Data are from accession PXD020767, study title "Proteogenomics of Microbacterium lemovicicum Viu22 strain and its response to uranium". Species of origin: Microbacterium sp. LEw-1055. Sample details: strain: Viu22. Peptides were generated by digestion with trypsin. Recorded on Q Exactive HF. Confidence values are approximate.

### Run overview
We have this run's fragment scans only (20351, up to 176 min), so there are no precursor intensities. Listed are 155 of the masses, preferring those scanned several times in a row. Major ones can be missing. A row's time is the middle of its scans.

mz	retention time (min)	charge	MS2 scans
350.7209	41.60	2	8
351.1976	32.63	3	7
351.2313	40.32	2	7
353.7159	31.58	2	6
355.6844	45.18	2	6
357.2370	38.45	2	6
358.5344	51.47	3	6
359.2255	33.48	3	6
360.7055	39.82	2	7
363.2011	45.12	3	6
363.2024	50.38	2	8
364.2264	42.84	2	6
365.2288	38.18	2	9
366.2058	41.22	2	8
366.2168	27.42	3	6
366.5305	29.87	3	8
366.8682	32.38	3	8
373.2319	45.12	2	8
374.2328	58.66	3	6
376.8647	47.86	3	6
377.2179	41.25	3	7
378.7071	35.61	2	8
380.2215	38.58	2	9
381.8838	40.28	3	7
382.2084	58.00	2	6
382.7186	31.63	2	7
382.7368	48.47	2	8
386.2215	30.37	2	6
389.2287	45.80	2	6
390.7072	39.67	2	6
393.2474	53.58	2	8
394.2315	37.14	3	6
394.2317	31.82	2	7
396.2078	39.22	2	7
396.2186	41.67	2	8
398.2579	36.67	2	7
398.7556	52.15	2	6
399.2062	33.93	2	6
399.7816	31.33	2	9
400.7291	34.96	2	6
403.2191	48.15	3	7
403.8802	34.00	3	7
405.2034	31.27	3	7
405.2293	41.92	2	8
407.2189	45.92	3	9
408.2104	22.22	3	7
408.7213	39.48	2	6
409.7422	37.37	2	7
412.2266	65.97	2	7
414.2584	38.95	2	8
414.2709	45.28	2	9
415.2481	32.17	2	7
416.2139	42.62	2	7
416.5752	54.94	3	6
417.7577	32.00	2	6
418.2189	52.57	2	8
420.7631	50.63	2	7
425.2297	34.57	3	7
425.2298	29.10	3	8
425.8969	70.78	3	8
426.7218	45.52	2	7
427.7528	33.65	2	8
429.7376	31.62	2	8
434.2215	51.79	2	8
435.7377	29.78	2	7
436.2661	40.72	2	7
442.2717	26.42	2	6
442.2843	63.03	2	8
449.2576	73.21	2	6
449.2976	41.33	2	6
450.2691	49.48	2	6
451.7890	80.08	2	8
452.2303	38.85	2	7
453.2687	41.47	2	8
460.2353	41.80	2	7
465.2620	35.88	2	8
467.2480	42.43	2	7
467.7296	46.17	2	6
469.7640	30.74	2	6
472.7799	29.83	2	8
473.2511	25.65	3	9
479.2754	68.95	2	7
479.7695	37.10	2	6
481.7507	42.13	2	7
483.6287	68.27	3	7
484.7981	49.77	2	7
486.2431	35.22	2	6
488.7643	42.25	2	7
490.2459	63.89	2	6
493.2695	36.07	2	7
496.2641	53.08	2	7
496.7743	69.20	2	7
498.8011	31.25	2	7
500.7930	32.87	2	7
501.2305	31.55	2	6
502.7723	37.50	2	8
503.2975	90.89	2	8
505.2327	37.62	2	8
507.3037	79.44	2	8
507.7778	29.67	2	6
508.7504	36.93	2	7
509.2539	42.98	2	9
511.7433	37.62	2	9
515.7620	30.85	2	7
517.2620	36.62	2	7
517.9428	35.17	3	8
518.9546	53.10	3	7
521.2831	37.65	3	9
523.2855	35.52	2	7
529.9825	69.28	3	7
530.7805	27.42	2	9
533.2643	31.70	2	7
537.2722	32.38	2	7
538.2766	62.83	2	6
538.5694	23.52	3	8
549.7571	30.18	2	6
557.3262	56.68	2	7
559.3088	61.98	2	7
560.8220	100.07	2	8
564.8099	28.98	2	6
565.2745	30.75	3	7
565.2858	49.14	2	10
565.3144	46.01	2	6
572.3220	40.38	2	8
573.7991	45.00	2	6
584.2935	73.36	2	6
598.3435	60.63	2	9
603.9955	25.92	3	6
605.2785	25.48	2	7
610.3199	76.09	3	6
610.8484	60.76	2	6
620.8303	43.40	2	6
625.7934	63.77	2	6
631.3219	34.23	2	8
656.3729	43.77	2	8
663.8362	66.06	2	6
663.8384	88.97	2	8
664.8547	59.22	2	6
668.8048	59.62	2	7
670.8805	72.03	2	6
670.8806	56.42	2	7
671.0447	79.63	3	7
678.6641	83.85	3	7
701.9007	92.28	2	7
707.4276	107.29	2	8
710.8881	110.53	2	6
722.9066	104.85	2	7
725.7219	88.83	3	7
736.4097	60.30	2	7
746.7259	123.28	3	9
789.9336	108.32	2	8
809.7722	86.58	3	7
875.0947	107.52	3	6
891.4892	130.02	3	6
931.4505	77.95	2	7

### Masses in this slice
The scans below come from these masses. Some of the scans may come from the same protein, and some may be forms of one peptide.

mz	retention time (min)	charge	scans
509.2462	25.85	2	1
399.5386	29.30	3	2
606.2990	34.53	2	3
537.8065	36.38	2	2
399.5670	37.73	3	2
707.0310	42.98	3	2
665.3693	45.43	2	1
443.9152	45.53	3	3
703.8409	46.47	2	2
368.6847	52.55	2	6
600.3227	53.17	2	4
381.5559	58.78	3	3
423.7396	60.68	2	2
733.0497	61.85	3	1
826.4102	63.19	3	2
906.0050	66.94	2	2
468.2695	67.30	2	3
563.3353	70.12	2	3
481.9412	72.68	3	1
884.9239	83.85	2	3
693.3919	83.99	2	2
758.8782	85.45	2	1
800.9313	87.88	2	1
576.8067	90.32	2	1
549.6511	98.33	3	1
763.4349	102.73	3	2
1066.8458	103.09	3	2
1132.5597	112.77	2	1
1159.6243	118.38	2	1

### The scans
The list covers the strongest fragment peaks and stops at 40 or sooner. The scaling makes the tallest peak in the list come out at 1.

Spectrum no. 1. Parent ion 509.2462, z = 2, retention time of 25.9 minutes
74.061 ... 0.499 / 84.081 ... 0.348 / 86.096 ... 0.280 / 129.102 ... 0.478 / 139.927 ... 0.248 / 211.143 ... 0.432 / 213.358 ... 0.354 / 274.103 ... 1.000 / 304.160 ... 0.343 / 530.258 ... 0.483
Possible identities:
  TGDLTPEER: 90%
Fragment annotation: 304.160 -> y2, 530.258 -> y4, 274.103 -> b3, 74.061 -> a1, 86.096 -> L/I immonium

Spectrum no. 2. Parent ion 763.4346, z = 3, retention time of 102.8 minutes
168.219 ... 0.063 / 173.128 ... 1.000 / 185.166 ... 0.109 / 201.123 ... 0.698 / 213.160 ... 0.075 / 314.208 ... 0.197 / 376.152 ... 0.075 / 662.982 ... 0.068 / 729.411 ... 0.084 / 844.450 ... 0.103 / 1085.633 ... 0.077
Possible identities:
  TVLVTPYDKSVLKDIEQAIR: 90%
Fragment annotation: 844.450 -> y7, 1085.633 -> y9, 201.123 -> b2, 314.208 -> b3, 173.128 -> a2, 185.166 -> internal-VL-CO, 213.160 -> internal-VL, 376.152 -> internal-PYD

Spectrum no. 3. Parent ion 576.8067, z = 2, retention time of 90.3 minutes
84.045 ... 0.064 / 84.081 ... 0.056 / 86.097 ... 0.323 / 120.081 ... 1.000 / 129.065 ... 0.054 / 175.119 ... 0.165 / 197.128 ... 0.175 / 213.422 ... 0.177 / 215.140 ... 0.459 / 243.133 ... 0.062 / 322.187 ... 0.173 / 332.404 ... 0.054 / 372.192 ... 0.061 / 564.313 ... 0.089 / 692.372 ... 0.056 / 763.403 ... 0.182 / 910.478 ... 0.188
Possible identities:
  EIFAQLEFR: 99%
Fragment annotation: 175.119 -> y1, 322.187 -> y2, 564.313 -> y4, 692.372 -> y5, 763.403 -> y6, 910.478 -> y7, 243.133 -> b2, 372.192 -> b3-H2O, 215.140 -> a2, 84.045 -> E-H2O immonium, 86.097 -> L/I immonium, 120.081 -> F immonium

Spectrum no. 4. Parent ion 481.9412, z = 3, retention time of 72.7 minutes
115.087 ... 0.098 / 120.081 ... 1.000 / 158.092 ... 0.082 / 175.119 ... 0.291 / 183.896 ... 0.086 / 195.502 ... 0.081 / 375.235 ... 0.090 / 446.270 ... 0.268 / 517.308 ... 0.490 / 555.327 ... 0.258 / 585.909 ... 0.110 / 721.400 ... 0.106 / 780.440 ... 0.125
Possible identities:
  LRDLGPAGFAASLR: 99%
Fragment annotation: 175.119 -> y1, 375.235 -> y3, 446.270 -> y4, 517.308 -> y5, 721.400 -> y7, 555.327 -> b5, 780.440 -> b8, 158.092 -> y1-NH3, 120.081 -> F immonium

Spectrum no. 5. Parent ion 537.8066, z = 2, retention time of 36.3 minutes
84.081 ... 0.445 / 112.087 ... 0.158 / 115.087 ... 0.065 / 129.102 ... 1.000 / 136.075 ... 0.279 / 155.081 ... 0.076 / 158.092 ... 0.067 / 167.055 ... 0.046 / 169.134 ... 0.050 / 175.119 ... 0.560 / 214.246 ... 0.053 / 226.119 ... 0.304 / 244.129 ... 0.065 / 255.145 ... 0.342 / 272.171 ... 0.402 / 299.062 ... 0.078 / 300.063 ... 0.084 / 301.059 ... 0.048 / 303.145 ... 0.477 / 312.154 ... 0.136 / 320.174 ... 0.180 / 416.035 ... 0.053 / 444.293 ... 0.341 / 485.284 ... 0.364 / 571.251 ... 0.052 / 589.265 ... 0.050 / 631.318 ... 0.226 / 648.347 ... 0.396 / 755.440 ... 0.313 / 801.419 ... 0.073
Possible identities:
  YRPVDVAVR: 99%
Protein: Uncharacterized protein (MTE01_29940, A0A4Y3QQ54, Microbacterium testaceum)
Fragment annotation: 175.119 -> y1, 444.293 -> y4, 755.440 -> y7, 320.174 -> b2, 631.318 -> b5, 801.419 -> b7, 158.092 -> y1-NH3, 303.145 -> b2-NH3, 312.154 -> internal-PVD, 112.087 -> R-NH3 immonium, 136.075 -> Y immonium

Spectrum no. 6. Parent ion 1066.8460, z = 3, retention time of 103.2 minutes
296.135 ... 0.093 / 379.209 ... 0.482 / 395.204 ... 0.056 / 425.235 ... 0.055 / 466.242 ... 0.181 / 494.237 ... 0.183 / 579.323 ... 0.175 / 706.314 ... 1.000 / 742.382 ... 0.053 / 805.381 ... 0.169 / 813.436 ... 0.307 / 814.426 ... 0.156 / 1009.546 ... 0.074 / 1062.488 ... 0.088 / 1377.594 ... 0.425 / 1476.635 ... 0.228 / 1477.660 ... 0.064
Possible identities:
  TGHVAIYAPVLDDEGAIVGEEEQVPDDFGR: 90%
Fragment annotation: 379.209 -> y3, 494.237 -> y4, 706.314 -> y6, 805.381 -> y7, 1062.488 -> y9, 1377.594 -> y12, 296.135 -> b3, 395.204 -> b4, 466.242 -> b5, 579.323 -> b6, 742.382 -> b7, 813.436 -> b8, 1009.546 -> b10

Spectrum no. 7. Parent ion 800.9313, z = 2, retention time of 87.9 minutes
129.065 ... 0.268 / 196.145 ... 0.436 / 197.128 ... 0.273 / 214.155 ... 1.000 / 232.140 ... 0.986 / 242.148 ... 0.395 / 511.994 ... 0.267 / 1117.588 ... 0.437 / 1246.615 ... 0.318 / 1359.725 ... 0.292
Possible identities:
  QIIESLDTAIVADGR: 90%
Fragment annotation: 232.140 -> y2, 1117.588 -> y11, 1246.615 -> y12, 1359.725 -> y13, 242.148 -> b2, 214.155 -> a2

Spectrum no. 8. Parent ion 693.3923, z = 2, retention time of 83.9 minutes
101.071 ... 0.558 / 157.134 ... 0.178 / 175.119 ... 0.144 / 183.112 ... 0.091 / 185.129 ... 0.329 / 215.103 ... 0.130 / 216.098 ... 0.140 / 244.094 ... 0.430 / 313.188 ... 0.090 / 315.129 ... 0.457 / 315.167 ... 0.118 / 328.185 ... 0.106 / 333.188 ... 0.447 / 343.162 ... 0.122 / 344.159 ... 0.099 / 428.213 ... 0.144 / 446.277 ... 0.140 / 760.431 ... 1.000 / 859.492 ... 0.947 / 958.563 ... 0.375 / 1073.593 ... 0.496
Possible identities:
  IAQDVVSQVLGTR: 99%
Fragment annotation: 175.119 -> y1, 333.188 -> y3, 446.277 -> y4, 760.431 -> y7, 859.492 -> y8, 958.563 -> y9, 1073.593 -> y10, 185.129 -> b2, 313.188 -> b3, 428.213 -> b4, 157.134 -> a2, 215.103 -> internal-DV, 216.098 -> internal-SQ, 244.094 -> internal-QD, 315.129 -> internal-AQD, 315.167 -> internal-VSQ, 343.162 -> internal-QDV, 101.071 -> Q immonium

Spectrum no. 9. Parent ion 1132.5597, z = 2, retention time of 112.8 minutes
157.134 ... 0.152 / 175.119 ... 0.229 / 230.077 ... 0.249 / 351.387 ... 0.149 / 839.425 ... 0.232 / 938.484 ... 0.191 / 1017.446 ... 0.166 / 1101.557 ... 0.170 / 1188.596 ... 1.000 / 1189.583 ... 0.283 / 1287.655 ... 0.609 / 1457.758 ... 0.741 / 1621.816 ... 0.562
Possible identities:
  LANDTEYGLVSYVYTESLAR: 90%
Fragment annotation: 175.119 -> y1, 839.425 -> y7, 938.484 -> y8, 1101.557 -> y9, 1188.596 -> y10, 1287.655 -> y11, 1457.758 -> y13, 157.134 -> a2, 230.077 -> internal-ND

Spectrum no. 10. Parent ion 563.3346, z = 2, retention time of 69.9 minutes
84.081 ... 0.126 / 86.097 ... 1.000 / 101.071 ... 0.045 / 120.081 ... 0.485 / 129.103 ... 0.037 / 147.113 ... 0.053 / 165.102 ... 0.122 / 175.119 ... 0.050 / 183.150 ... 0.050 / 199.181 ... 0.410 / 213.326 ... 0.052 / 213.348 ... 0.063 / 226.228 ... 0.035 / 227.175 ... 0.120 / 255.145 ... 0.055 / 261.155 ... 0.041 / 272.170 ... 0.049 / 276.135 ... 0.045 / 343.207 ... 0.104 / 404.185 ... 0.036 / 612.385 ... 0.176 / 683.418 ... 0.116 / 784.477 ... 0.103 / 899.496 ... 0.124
Possible identities:
  LLDTAGLVAPR: 75%
  ILDTAGLVAPR: 20%
The sequence fits with Ile and with Leu.
Fragment annotation, assuming the first: 175.119 -> y1, 272.170 -> y2, 343.207 -> y3, 612.385 -> y6, 683.418 -> y7, 784.477 -> y8, 899.496 -> y9, 227.175 -> b2, 255.145 -> y2-NH3, 199.181 -> a2, 86.097 -> L/I immonium

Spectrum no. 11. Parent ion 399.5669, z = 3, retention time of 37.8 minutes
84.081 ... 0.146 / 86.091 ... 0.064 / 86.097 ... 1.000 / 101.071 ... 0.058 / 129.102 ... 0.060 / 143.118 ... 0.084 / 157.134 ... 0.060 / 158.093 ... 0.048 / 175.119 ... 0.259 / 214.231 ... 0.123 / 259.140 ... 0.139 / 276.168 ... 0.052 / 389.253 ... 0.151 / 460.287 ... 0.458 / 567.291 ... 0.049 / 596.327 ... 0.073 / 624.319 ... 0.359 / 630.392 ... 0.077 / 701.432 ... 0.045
Possible identities:
  RNAGPAGIALTR: 99%
Fragment annotation: 175.119 -> y1, 276.168 -> y2, 389.253 -> y3, 460.287 -> y4, 630.392 -> y6, 701.432 -> y7, 567.291 -> b6, 624.319 -> b7, 158.093 -> y1-NH3, 259.140 -> y2-NH3, 596.327 -> a7, 86.097 -> L/I immonium

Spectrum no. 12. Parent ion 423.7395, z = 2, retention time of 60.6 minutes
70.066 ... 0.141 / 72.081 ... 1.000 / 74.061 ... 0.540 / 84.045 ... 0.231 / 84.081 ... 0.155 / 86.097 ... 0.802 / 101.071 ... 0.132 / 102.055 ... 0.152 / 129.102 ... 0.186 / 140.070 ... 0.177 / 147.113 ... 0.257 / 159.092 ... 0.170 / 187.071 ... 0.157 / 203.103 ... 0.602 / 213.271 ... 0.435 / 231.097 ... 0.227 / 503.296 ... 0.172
Possible identities:
  TELWAVK: 90%
Protein: Glucose-6-phosphate dehydrogenase (MTE01_21290, A0A4Y3QLQ3, Microbacterium testaceum)
Fragment annotation: 147.113 -> y1, 503.296 -> y4, 231.097 -> b2, 129.102 -> y1-H2O, 74.061 -> a1, 203.103 -> a2, 72.081 -> V immonium, 84.045 -> E-H2O immonium, 84.081 -> K-NH3 immonium, 86.097 -> L/I immonium, 102.055 -> E immonium, 159.092 -> W immonium

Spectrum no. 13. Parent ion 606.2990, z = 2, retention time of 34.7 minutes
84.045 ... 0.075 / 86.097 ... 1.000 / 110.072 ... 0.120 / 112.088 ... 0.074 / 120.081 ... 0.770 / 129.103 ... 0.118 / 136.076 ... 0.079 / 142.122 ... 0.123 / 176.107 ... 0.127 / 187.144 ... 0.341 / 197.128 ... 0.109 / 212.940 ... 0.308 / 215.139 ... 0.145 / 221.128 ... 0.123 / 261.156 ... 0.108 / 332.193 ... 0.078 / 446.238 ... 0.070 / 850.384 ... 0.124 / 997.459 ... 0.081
Possible identities:
  ITFTSSENANK: 99%
Fragment annotation: 261.156 -> y2, 332.193 -> y3, 446.238 -> y4, 850.384 -> y8, 997.459 -> y9, 215.139 -> b2, 129.103 -> y1-H2O, 197.128 -> b2-H2O, 187.144 -> a2, 84.045 -> E-H2O immonium, 86.097 -> L/I immonium, 120.081 -> F immonium

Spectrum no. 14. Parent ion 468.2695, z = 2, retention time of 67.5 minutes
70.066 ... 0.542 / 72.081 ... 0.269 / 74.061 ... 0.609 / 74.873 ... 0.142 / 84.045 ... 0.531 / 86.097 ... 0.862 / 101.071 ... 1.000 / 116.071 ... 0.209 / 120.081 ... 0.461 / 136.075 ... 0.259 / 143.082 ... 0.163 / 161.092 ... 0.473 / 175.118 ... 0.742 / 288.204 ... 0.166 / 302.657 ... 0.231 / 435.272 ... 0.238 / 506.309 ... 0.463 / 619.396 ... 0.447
Possible identities:
  TSQLAFLR: 99%
Protein: Valine--tRNA ligase (valS, A0A147FBQ8, Microbacterium testaceum)
Fragment annotation: 175.118 -> y1, 288.204 -> y2, 435.272 -> y3, 506.309 -> y4, 619.396 -> y5, 74.061 -> a1, 161.092 -> a2, 84.045 -> Q-NH3 immonium, 86.097 -> L/I immonium, 101.071 -> Q immonium, 120.081 -> F immonium

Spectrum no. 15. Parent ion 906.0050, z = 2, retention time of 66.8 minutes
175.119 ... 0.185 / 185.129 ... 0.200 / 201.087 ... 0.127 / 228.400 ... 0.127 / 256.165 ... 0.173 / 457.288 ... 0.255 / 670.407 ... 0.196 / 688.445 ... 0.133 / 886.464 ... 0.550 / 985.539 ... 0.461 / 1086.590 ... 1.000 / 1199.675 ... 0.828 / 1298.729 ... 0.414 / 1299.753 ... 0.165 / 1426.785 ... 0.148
Possible identities:
  LAAEGAVLTVTDVNPGKR: 99%
Fragment annotation: 175.119 -> y1, 457.288 -> y4, 670.407 -> y6, 886.464 -> y8, 985.539 -> y9, 1086.590 -> y10, 1199.675 -> y11, 1298.729 -> y12, 1426.785 -> y14, 185.129 -> b2, 256.165 -> b3, 201.087 -> internal-AE

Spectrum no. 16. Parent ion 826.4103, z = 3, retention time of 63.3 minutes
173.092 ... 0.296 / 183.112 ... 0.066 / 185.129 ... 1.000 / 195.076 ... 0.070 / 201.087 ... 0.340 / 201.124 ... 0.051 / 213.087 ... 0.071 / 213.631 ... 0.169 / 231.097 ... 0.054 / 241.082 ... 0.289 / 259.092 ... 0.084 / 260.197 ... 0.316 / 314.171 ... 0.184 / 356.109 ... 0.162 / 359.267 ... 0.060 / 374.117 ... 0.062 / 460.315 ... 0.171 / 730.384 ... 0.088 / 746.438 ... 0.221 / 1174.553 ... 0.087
Possible identities:
  LAEEDPTFRVEQNSDTGQTVIK: 90%
Fragment annotation: 260.197 -> y2, 359.267 -> y3, 460.315 -> y4, 746.438 -> y7, 185.129 -> b2, 314.171 -> b3, 173.092 -> internal-AE-CO, 183.112 -> internal-TV-H2O, 201.087 -> internal-AE, 201.124 -> internal-TV, 213.087 -> internal-DP, 231.097 -> internal-EE-CO, 241.082 -> internal-EE-H2O, 259.092 -> internal-EE, 356.109 -> internal-EED-H2O, 374.117 -> internal-EED, 730.384 -> internal-PTFRVE

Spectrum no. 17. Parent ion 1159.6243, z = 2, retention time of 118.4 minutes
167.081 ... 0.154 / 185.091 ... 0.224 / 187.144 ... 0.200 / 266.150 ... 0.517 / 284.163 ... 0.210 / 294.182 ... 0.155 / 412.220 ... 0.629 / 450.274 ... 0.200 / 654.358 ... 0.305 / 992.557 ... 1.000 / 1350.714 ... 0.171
Possible identities:
  TIPSVQLNDGTSIPQLGFGVFK: 60%
Fragment annotation: 294.182 -> y2, 450.274 -> y4, 654.358 -> y6, 992.557 -> y9, 187.144 -> a2, 167.081 -> internal-PS-H2O, 185.091 -> internal-PS, 266.150 -> internal-PSV-H2O, 284.163 -> internal-PSV, 412.220 -> internal-PSVQ

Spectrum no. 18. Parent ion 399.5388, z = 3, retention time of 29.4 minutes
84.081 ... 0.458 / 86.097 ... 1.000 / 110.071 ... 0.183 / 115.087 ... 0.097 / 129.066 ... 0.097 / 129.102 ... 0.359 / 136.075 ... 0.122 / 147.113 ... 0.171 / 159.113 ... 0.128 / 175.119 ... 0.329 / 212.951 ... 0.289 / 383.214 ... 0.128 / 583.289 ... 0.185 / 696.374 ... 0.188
Possible identities:
  AGDASVLAEHAR: 90%
Fragment annotation: 175.119 -> y1, 383.214 -> y3, 583.289 -> y5, 696.374 -> y6, 129.066 -> b2, 86.097 -> L/I immonium, 110.071 -> H immonium

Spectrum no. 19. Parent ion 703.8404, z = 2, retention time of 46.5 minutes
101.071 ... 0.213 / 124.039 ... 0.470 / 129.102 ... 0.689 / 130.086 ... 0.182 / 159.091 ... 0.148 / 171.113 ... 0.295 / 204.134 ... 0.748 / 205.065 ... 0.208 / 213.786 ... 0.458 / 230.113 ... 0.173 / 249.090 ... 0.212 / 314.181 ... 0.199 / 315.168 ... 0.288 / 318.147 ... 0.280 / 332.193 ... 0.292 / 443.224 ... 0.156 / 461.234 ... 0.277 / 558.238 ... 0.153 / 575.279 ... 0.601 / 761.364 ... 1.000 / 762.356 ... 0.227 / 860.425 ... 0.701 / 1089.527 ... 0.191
Possible identities:
  LGM[Oxidation]TQVWNEQGK: 99%
Fragment annotation: 204.134 -> y2, 332.193 -> y3, 461.234 -> y4, 575.279 -> y5, 761.364 -> y6, 860.425 -> y7, 1089.527 -> y9, 171.113 -> b2, 318.147 -> b3, 129.102 -> y1-H2O, 130.086 -> y1-NH3, 314.181 -> y3-H2O, 315.168 -> y3-NH3, 443.224 -> y4-H2O, 205.065 -> internal-GM[Oxidation], 230.113 -> internal-TQ, 249.090 -> internal-M[Oxidation]T, 101.071 -> Q immonium, 159.091 -> W immonium

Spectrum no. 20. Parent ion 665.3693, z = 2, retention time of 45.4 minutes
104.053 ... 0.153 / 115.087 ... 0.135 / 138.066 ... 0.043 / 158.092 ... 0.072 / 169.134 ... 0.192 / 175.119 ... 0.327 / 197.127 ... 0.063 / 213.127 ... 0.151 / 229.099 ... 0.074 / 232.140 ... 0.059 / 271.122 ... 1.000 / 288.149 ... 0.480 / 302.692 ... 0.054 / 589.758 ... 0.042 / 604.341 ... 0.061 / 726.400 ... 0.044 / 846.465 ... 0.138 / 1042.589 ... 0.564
Possible identities:
  MRPVIESTAGIR: 90%
Fragment annotation: 175.119 -> y1, 604.341 -> y6, 846.465 -> y8, 1042.589 -> y10, 288.149 -> b2, 726.400 -> b6, 158.092 -> y1-NH3, 271.122 -> b2-NH3, 169.134 -> internal-PV-CO, 197.127 -> internal-PV, 104.053 -> M immonium

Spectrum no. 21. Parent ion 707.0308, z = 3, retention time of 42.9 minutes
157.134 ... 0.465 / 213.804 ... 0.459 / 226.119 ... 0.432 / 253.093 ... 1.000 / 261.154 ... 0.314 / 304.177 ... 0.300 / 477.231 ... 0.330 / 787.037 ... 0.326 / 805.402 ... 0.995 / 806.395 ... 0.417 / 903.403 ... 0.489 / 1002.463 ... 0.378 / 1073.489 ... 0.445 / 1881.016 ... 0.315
Possible identities:
  AIHDHEEAVALKNTLESNK: 90%
Fragment annotation: 261.154 -> y2, 477.231 -> y4, 805.402 -> y7, 903.403 -> b8, 1002.463 -> b9, 1073.489 -> b10, 304.177 -> b3-H2O, 157.134 -> a2, 253.093 -> internal-HD

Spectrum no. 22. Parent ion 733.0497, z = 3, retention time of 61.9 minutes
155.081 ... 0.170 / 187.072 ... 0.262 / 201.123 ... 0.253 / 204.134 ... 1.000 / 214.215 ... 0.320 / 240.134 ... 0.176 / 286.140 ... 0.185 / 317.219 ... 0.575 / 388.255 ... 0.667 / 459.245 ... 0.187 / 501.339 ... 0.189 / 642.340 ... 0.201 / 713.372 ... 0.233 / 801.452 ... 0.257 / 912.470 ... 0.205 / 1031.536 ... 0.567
Possible identities:
  VEKGEVIADGPATENGELALGK: 90%
Fragment annotation: 204.134 -> y2, 317.219 -> y3, 388.255 -> y4, 501.339 -> y5, 801.452 -> y8, 1031.536 -> y10, 642.340 -> b6, 912.470 -> y9-H2O, 201.123 -> a2, 155.081 -> internal-GP, 187.072 -> internal-GE, 286.140 -> internal-GEV

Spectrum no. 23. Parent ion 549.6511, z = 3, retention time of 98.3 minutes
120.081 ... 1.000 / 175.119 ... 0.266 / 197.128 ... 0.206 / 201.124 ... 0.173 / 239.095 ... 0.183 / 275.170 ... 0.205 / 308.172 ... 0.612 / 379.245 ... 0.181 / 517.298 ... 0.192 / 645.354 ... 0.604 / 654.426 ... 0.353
Possible identities:
  GIHVPAVFGDPGLLVR: 60%
Fragment annotation: 175.119 -> y1, 654.426 -> y6, 308.172 -> b3, 197.128 -> internal-VP, 120.081 -> F immonium

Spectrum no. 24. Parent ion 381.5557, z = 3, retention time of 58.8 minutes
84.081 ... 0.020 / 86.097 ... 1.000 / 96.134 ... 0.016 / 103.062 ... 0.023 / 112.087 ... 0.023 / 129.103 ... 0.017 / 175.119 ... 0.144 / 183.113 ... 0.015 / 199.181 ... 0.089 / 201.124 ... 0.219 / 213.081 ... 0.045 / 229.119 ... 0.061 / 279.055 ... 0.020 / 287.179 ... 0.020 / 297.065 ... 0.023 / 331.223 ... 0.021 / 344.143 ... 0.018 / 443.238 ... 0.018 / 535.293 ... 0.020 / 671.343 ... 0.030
Possible identities:
  VEDLLRELR: 98%
Protein: 2-amino-4-hydroxy-6-hydroxymethyldihydropteridine diphosphokinase (NS220_05320, A0A147EZY0, Microbacterium testaceum)
Fragment annotation: 175.119 -> y1, 287.179 -> y4++, 229.119 -> b2, 344.143 -> b3, 201.124 -> a2, 86.097 -> L/I immonium, 112.087 -> R-NH3 immonium

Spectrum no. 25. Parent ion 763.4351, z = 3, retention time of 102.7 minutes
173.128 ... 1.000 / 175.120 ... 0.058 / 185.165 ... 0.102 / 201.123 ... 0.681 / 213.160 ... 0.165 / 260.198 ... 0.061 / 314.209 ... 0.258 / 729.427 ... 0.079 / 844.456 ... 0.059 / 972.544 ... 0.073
Same precursor as scan 2 and at about the same time. Recurring here: scan 2's b2, b3 and y7.
Possible identities:
  TVLVTPYDKSVLKDIEQAIR: 90%
Fragment annotation: 175.120 -> y1, 729.427 -> y6, 844.456 -> y7, 972.544 -> y8, 201.123 -> b2, 314.209 -> b3, 173.128 -> a2, 185.165 -> internal-VL-CO, 213.160 -> internal-VL

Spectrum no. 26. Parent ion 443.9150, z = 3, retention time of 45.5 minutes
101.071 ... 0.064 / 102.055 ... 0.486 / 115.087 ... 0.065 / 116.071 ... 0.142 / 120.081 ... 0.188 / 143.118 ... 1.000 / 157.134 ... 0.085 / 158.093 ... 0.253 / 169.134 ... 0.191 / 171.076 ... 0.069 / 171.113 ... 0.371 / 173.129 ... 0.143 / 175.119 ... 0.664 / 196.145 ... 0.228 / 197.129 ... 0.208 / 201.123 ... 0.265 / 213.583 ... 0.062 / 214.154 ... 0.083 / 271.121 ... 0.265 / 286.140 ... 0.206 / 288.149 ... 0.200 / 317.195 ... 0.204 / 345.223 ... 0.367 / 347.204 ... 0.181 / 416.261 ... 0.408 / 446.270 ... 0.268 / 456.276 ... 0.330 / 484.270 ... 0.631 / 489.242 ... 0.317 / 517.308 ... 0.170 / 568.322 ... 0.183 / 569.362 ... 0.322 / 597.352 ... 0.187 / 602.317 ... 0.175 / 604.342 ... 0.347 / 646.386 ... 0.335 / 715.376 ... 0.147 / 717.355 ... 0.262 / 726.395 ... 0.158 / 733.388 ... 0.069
Same neutral mass as scan 20, in a different charge state and at about the same time. The peaks in common include scan 20's b2, b6, y1 and y6.
Possible identities:
  MRPVIESTAGIR: 99%
Fragment annotation: 175.119 -> y1, 345.223 -> y3, 416.261 -> y4, 517.308 -> y5, 604.342 -> y6, 733.388 -> y7, 288.149 -> b2, 484.270 -> b4, 597.352 -> b5, 726.395 -> b6, 158.093 -> y1-NH3, 715.376 -> y7-H2O, 271.121 -> b2-NH3, 456.276 -> a4, 569.362 -> a5, 102.055 -> E immonium

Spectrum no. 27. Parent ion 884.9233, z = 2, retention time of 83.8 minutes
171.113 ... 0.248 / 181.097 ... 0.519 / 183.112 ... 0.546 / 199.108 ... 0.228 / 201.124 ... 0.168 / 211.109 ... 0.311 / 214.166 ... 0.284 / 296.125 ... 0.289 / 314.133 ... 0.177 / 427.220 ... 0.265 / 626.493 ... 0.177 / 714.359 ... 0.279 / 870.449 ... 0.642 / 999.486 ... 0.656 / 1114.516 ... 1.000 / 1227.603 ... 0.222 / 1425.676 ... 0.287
Possible identities:
  EVDPTLDEGVYTQFR: 90%
Fragment annotation: 714.359 -> y5, 870.449 -> y7, 999.486 -> y8, 1114.516 -> y9, 1227.603 -> y10, 427.220 -> y7-NH3++, 211.109 -> b2-H2O, 201.124 -> a2, 171.113 -> internal-PT-CO, 181.097 -> internal-PT-H2O, 199.108 -> internal-PT, 296.125 -> internal-DPT-H2O, 314.133 -> internal-DPT

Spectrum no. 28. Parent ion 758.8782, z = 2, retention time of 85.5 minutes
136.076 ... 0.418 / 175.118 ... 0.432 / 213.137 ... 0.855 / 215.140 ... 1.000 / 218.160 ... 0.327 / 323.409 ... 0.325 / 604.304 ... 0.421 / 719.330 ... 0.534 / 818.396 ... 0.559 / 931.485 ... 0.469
Possible identities:
  ELDLDLVDAQETR: 90%
Fragment annotation: 175.118 -> y1, 604.304 -> y5, 719.330 -> y6, 818.396 -> y7, 931.485 -> y8, 215.140 -> a2

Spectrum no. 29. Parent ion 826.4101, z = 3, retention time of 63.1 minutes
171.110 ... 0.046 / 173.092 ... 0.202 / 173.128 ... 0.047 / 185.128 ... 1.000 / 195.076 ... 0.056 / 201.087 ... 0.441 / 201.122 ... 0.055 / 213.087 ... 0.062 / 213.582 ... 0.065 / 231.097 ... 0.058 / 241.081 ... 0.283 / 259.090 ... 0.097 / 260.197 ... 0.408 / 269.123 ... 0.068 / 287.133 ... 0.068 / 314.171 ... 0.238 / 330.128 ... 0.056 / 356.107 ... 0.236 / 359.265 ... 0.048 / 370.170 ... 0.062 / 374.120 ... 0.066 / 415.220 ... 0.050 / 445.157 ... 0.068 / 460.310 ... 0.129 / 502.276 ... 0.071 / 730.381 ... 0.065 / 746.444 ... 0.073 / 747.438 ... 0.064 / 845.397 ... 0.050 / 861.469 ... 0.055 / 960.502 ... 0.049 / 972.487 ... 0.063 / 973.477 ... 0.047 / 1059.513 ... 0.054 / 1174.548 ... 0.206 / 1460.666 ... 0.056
Same precursor as scan 16 and at about the same time. Recurring here: that scan's b2, b3, y2, y3, y4 and y7.
Possible identities:
  LAEEDPTFRVEQNSDTGQTVIK: 90%
Fragment annotation: 260.197 -> y2, 359.265 -> y3, 460.310 -> y4, 746.444 -> y7, 861.469 -> y8, 960.502 -> y17++, 185.128 -> b2, 314.171 -> b3, 1059.513 -> b9, 173.092 -> internal-AE-CO, 173.128 -> internal-TV-CO, 201.087 -> internal-AE, 201.122 -> internal-TV, 213.087 -> internal-DP, 231.097 -> internal-EE-CO, 241.081 -> internal-EE-H2O, 259.090 -> internal-EE, 269.123 -> internal-TGQ-H2O, 287.133 -> internal-TGQ, 330.128 -> internal-AEE, 356.107 -> internal-EED-H2O, 374.120 -> internal-EED, 445.157 -> internal-AEED, 502.276 -> internal-PTFR

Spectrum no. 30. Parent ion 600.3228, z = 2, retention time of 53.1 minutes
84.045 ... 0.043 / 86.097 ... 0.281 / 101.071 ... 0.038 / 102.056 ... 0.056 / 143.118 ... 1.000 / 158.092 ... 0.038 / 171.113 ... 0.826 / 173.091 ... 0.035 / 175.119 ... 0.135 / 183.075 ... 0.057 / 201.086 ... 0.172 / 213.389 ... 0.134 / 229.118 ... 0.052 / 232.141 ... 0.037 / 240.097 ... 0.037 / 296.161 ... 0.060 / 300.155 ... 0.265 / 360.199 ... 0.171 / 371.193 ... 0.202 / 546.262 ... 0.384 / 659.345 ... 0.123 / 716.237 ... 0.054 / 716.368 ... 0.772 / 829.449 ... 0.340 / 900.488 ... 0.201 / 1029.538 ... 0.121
Possible identities:
  AVEALGLGEQGR: 99%
Fragment annotation: 175.119 -> y1, 232.141 -> y2, 360.199 -> y3, 546.262 -> y5, 659.345 -> y6, 716.368 -> y7, 829.449 -> y8, 900.488 -> y9, 1029.538 -> y10, 171.113 -> b2, 300.155 -> b3, 371.193 -> b4, 158.092 -> y1-NH3, 143.118 -> a2, 173.091 -> internal-EA-CO, 183.075 -> internal-EA-H2O, 201.086 -> internal-EA, 229.118 -> internal-VE, 84.045 -> E-H2O immonium, 86.097 -> L/I immonium, 101.071 -> Q immonium, 102.056 -> E immonium

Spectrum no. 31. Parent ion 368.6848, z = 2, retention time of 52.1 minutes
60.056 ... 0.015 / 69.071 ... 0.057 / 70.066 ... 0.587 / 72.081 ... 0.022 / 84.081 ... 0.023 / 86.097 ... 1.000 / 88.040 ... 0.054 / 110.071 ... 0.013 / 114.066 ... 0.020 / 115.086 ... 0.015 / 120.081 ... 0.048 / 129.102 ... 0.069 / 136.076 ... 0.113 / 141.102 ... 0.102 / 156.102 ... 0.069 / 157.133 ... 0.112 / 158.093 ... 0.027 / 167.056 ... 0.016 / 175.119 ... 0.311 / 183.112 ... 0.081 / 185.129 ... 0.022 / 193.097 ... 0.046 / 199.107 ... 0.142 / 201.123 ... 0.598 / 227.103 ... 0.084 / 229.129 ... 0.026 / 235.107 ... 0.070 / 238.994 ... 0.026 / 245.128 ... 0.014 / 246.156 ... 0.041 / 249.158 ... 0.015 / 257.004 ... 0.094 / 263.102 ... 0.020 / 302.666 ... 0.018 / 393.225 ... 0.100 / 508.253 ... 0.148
Possible identities: not identified

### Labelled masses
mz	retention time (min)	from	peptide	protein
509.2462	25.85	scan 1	TGDLTPEER	-
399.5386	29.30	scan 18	AGDASVLAEHAR	-
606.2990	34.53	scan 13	ITFTSSENANK	-
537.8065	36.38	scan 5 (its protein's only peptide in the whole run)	YRPVDVAVR	Uncharacterized protein (A0A4Y3QQ54) (rests on one peptide)
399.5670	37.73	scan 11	RNAGPAGIALTR	-
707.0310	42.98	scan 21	AIHDHEEAVALKNTLESNK	-
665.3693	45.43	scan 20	MRPVIESTAGIR	-
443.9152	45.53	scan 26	MRPVIESTAGIR	-
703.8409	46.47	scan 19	LGM[Oxidation]TQVWNEQGK	-
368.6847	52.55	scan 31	unlabelled	-
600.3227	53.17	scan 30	AVEALGLGEQGR	-
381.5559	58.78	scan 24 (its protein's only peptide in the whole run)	VEDLLRELR	2-amino-4-hydroxy-6-hydroxymethyldihydropteridine diphosphokinase (A0A147EZY0) (rests on one peptide)
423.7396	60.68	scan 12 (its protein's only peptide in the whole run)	TELWAVK	Glucose-6-phosphate dehydrogenase (A0A4Y3QLQ3) (rests on one peptide)
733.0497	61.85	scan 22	VEKGEVIADGPATENGELALGK	-
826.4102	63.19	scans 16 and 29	LAEEDPTFRVEQNSDTGQTVIK	-
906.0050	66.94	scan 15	LAAEGAVLTVTDVNPGKR	-
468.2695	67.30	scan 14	TSQLAFLR	valS
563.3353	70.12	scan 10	LLDTAGLVAPR (I or L uncertain)	-
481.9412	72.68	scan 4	LRDLGPAGFAASLR	-
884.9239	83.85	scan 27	EVDPTLDEGVYTQFR	-
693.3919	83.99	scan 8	IAQDVVSQVLGTR	-
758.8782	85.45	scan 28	ELDLDLVDAQETR	-
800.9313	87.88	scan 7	QIIESLDTAIVADGR	-
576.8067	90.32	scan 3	EIFAQLEFR	-
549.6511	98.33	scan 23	GIHVPAVFGDPGLLVR (uncertain)	-
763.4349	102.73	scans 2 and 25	TVLVTPYDKSVLKDIEQAIR	-
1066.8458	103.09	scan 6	TGHVAIYAPVLDDEGAIVGEEEQVPDDFGR	-
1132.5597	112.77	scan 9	LANDTEYGLVSYVYTESLAR	-
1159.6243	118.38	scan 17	TIPSVQLNDGTSIPQLGFGVFK (uncertain)	-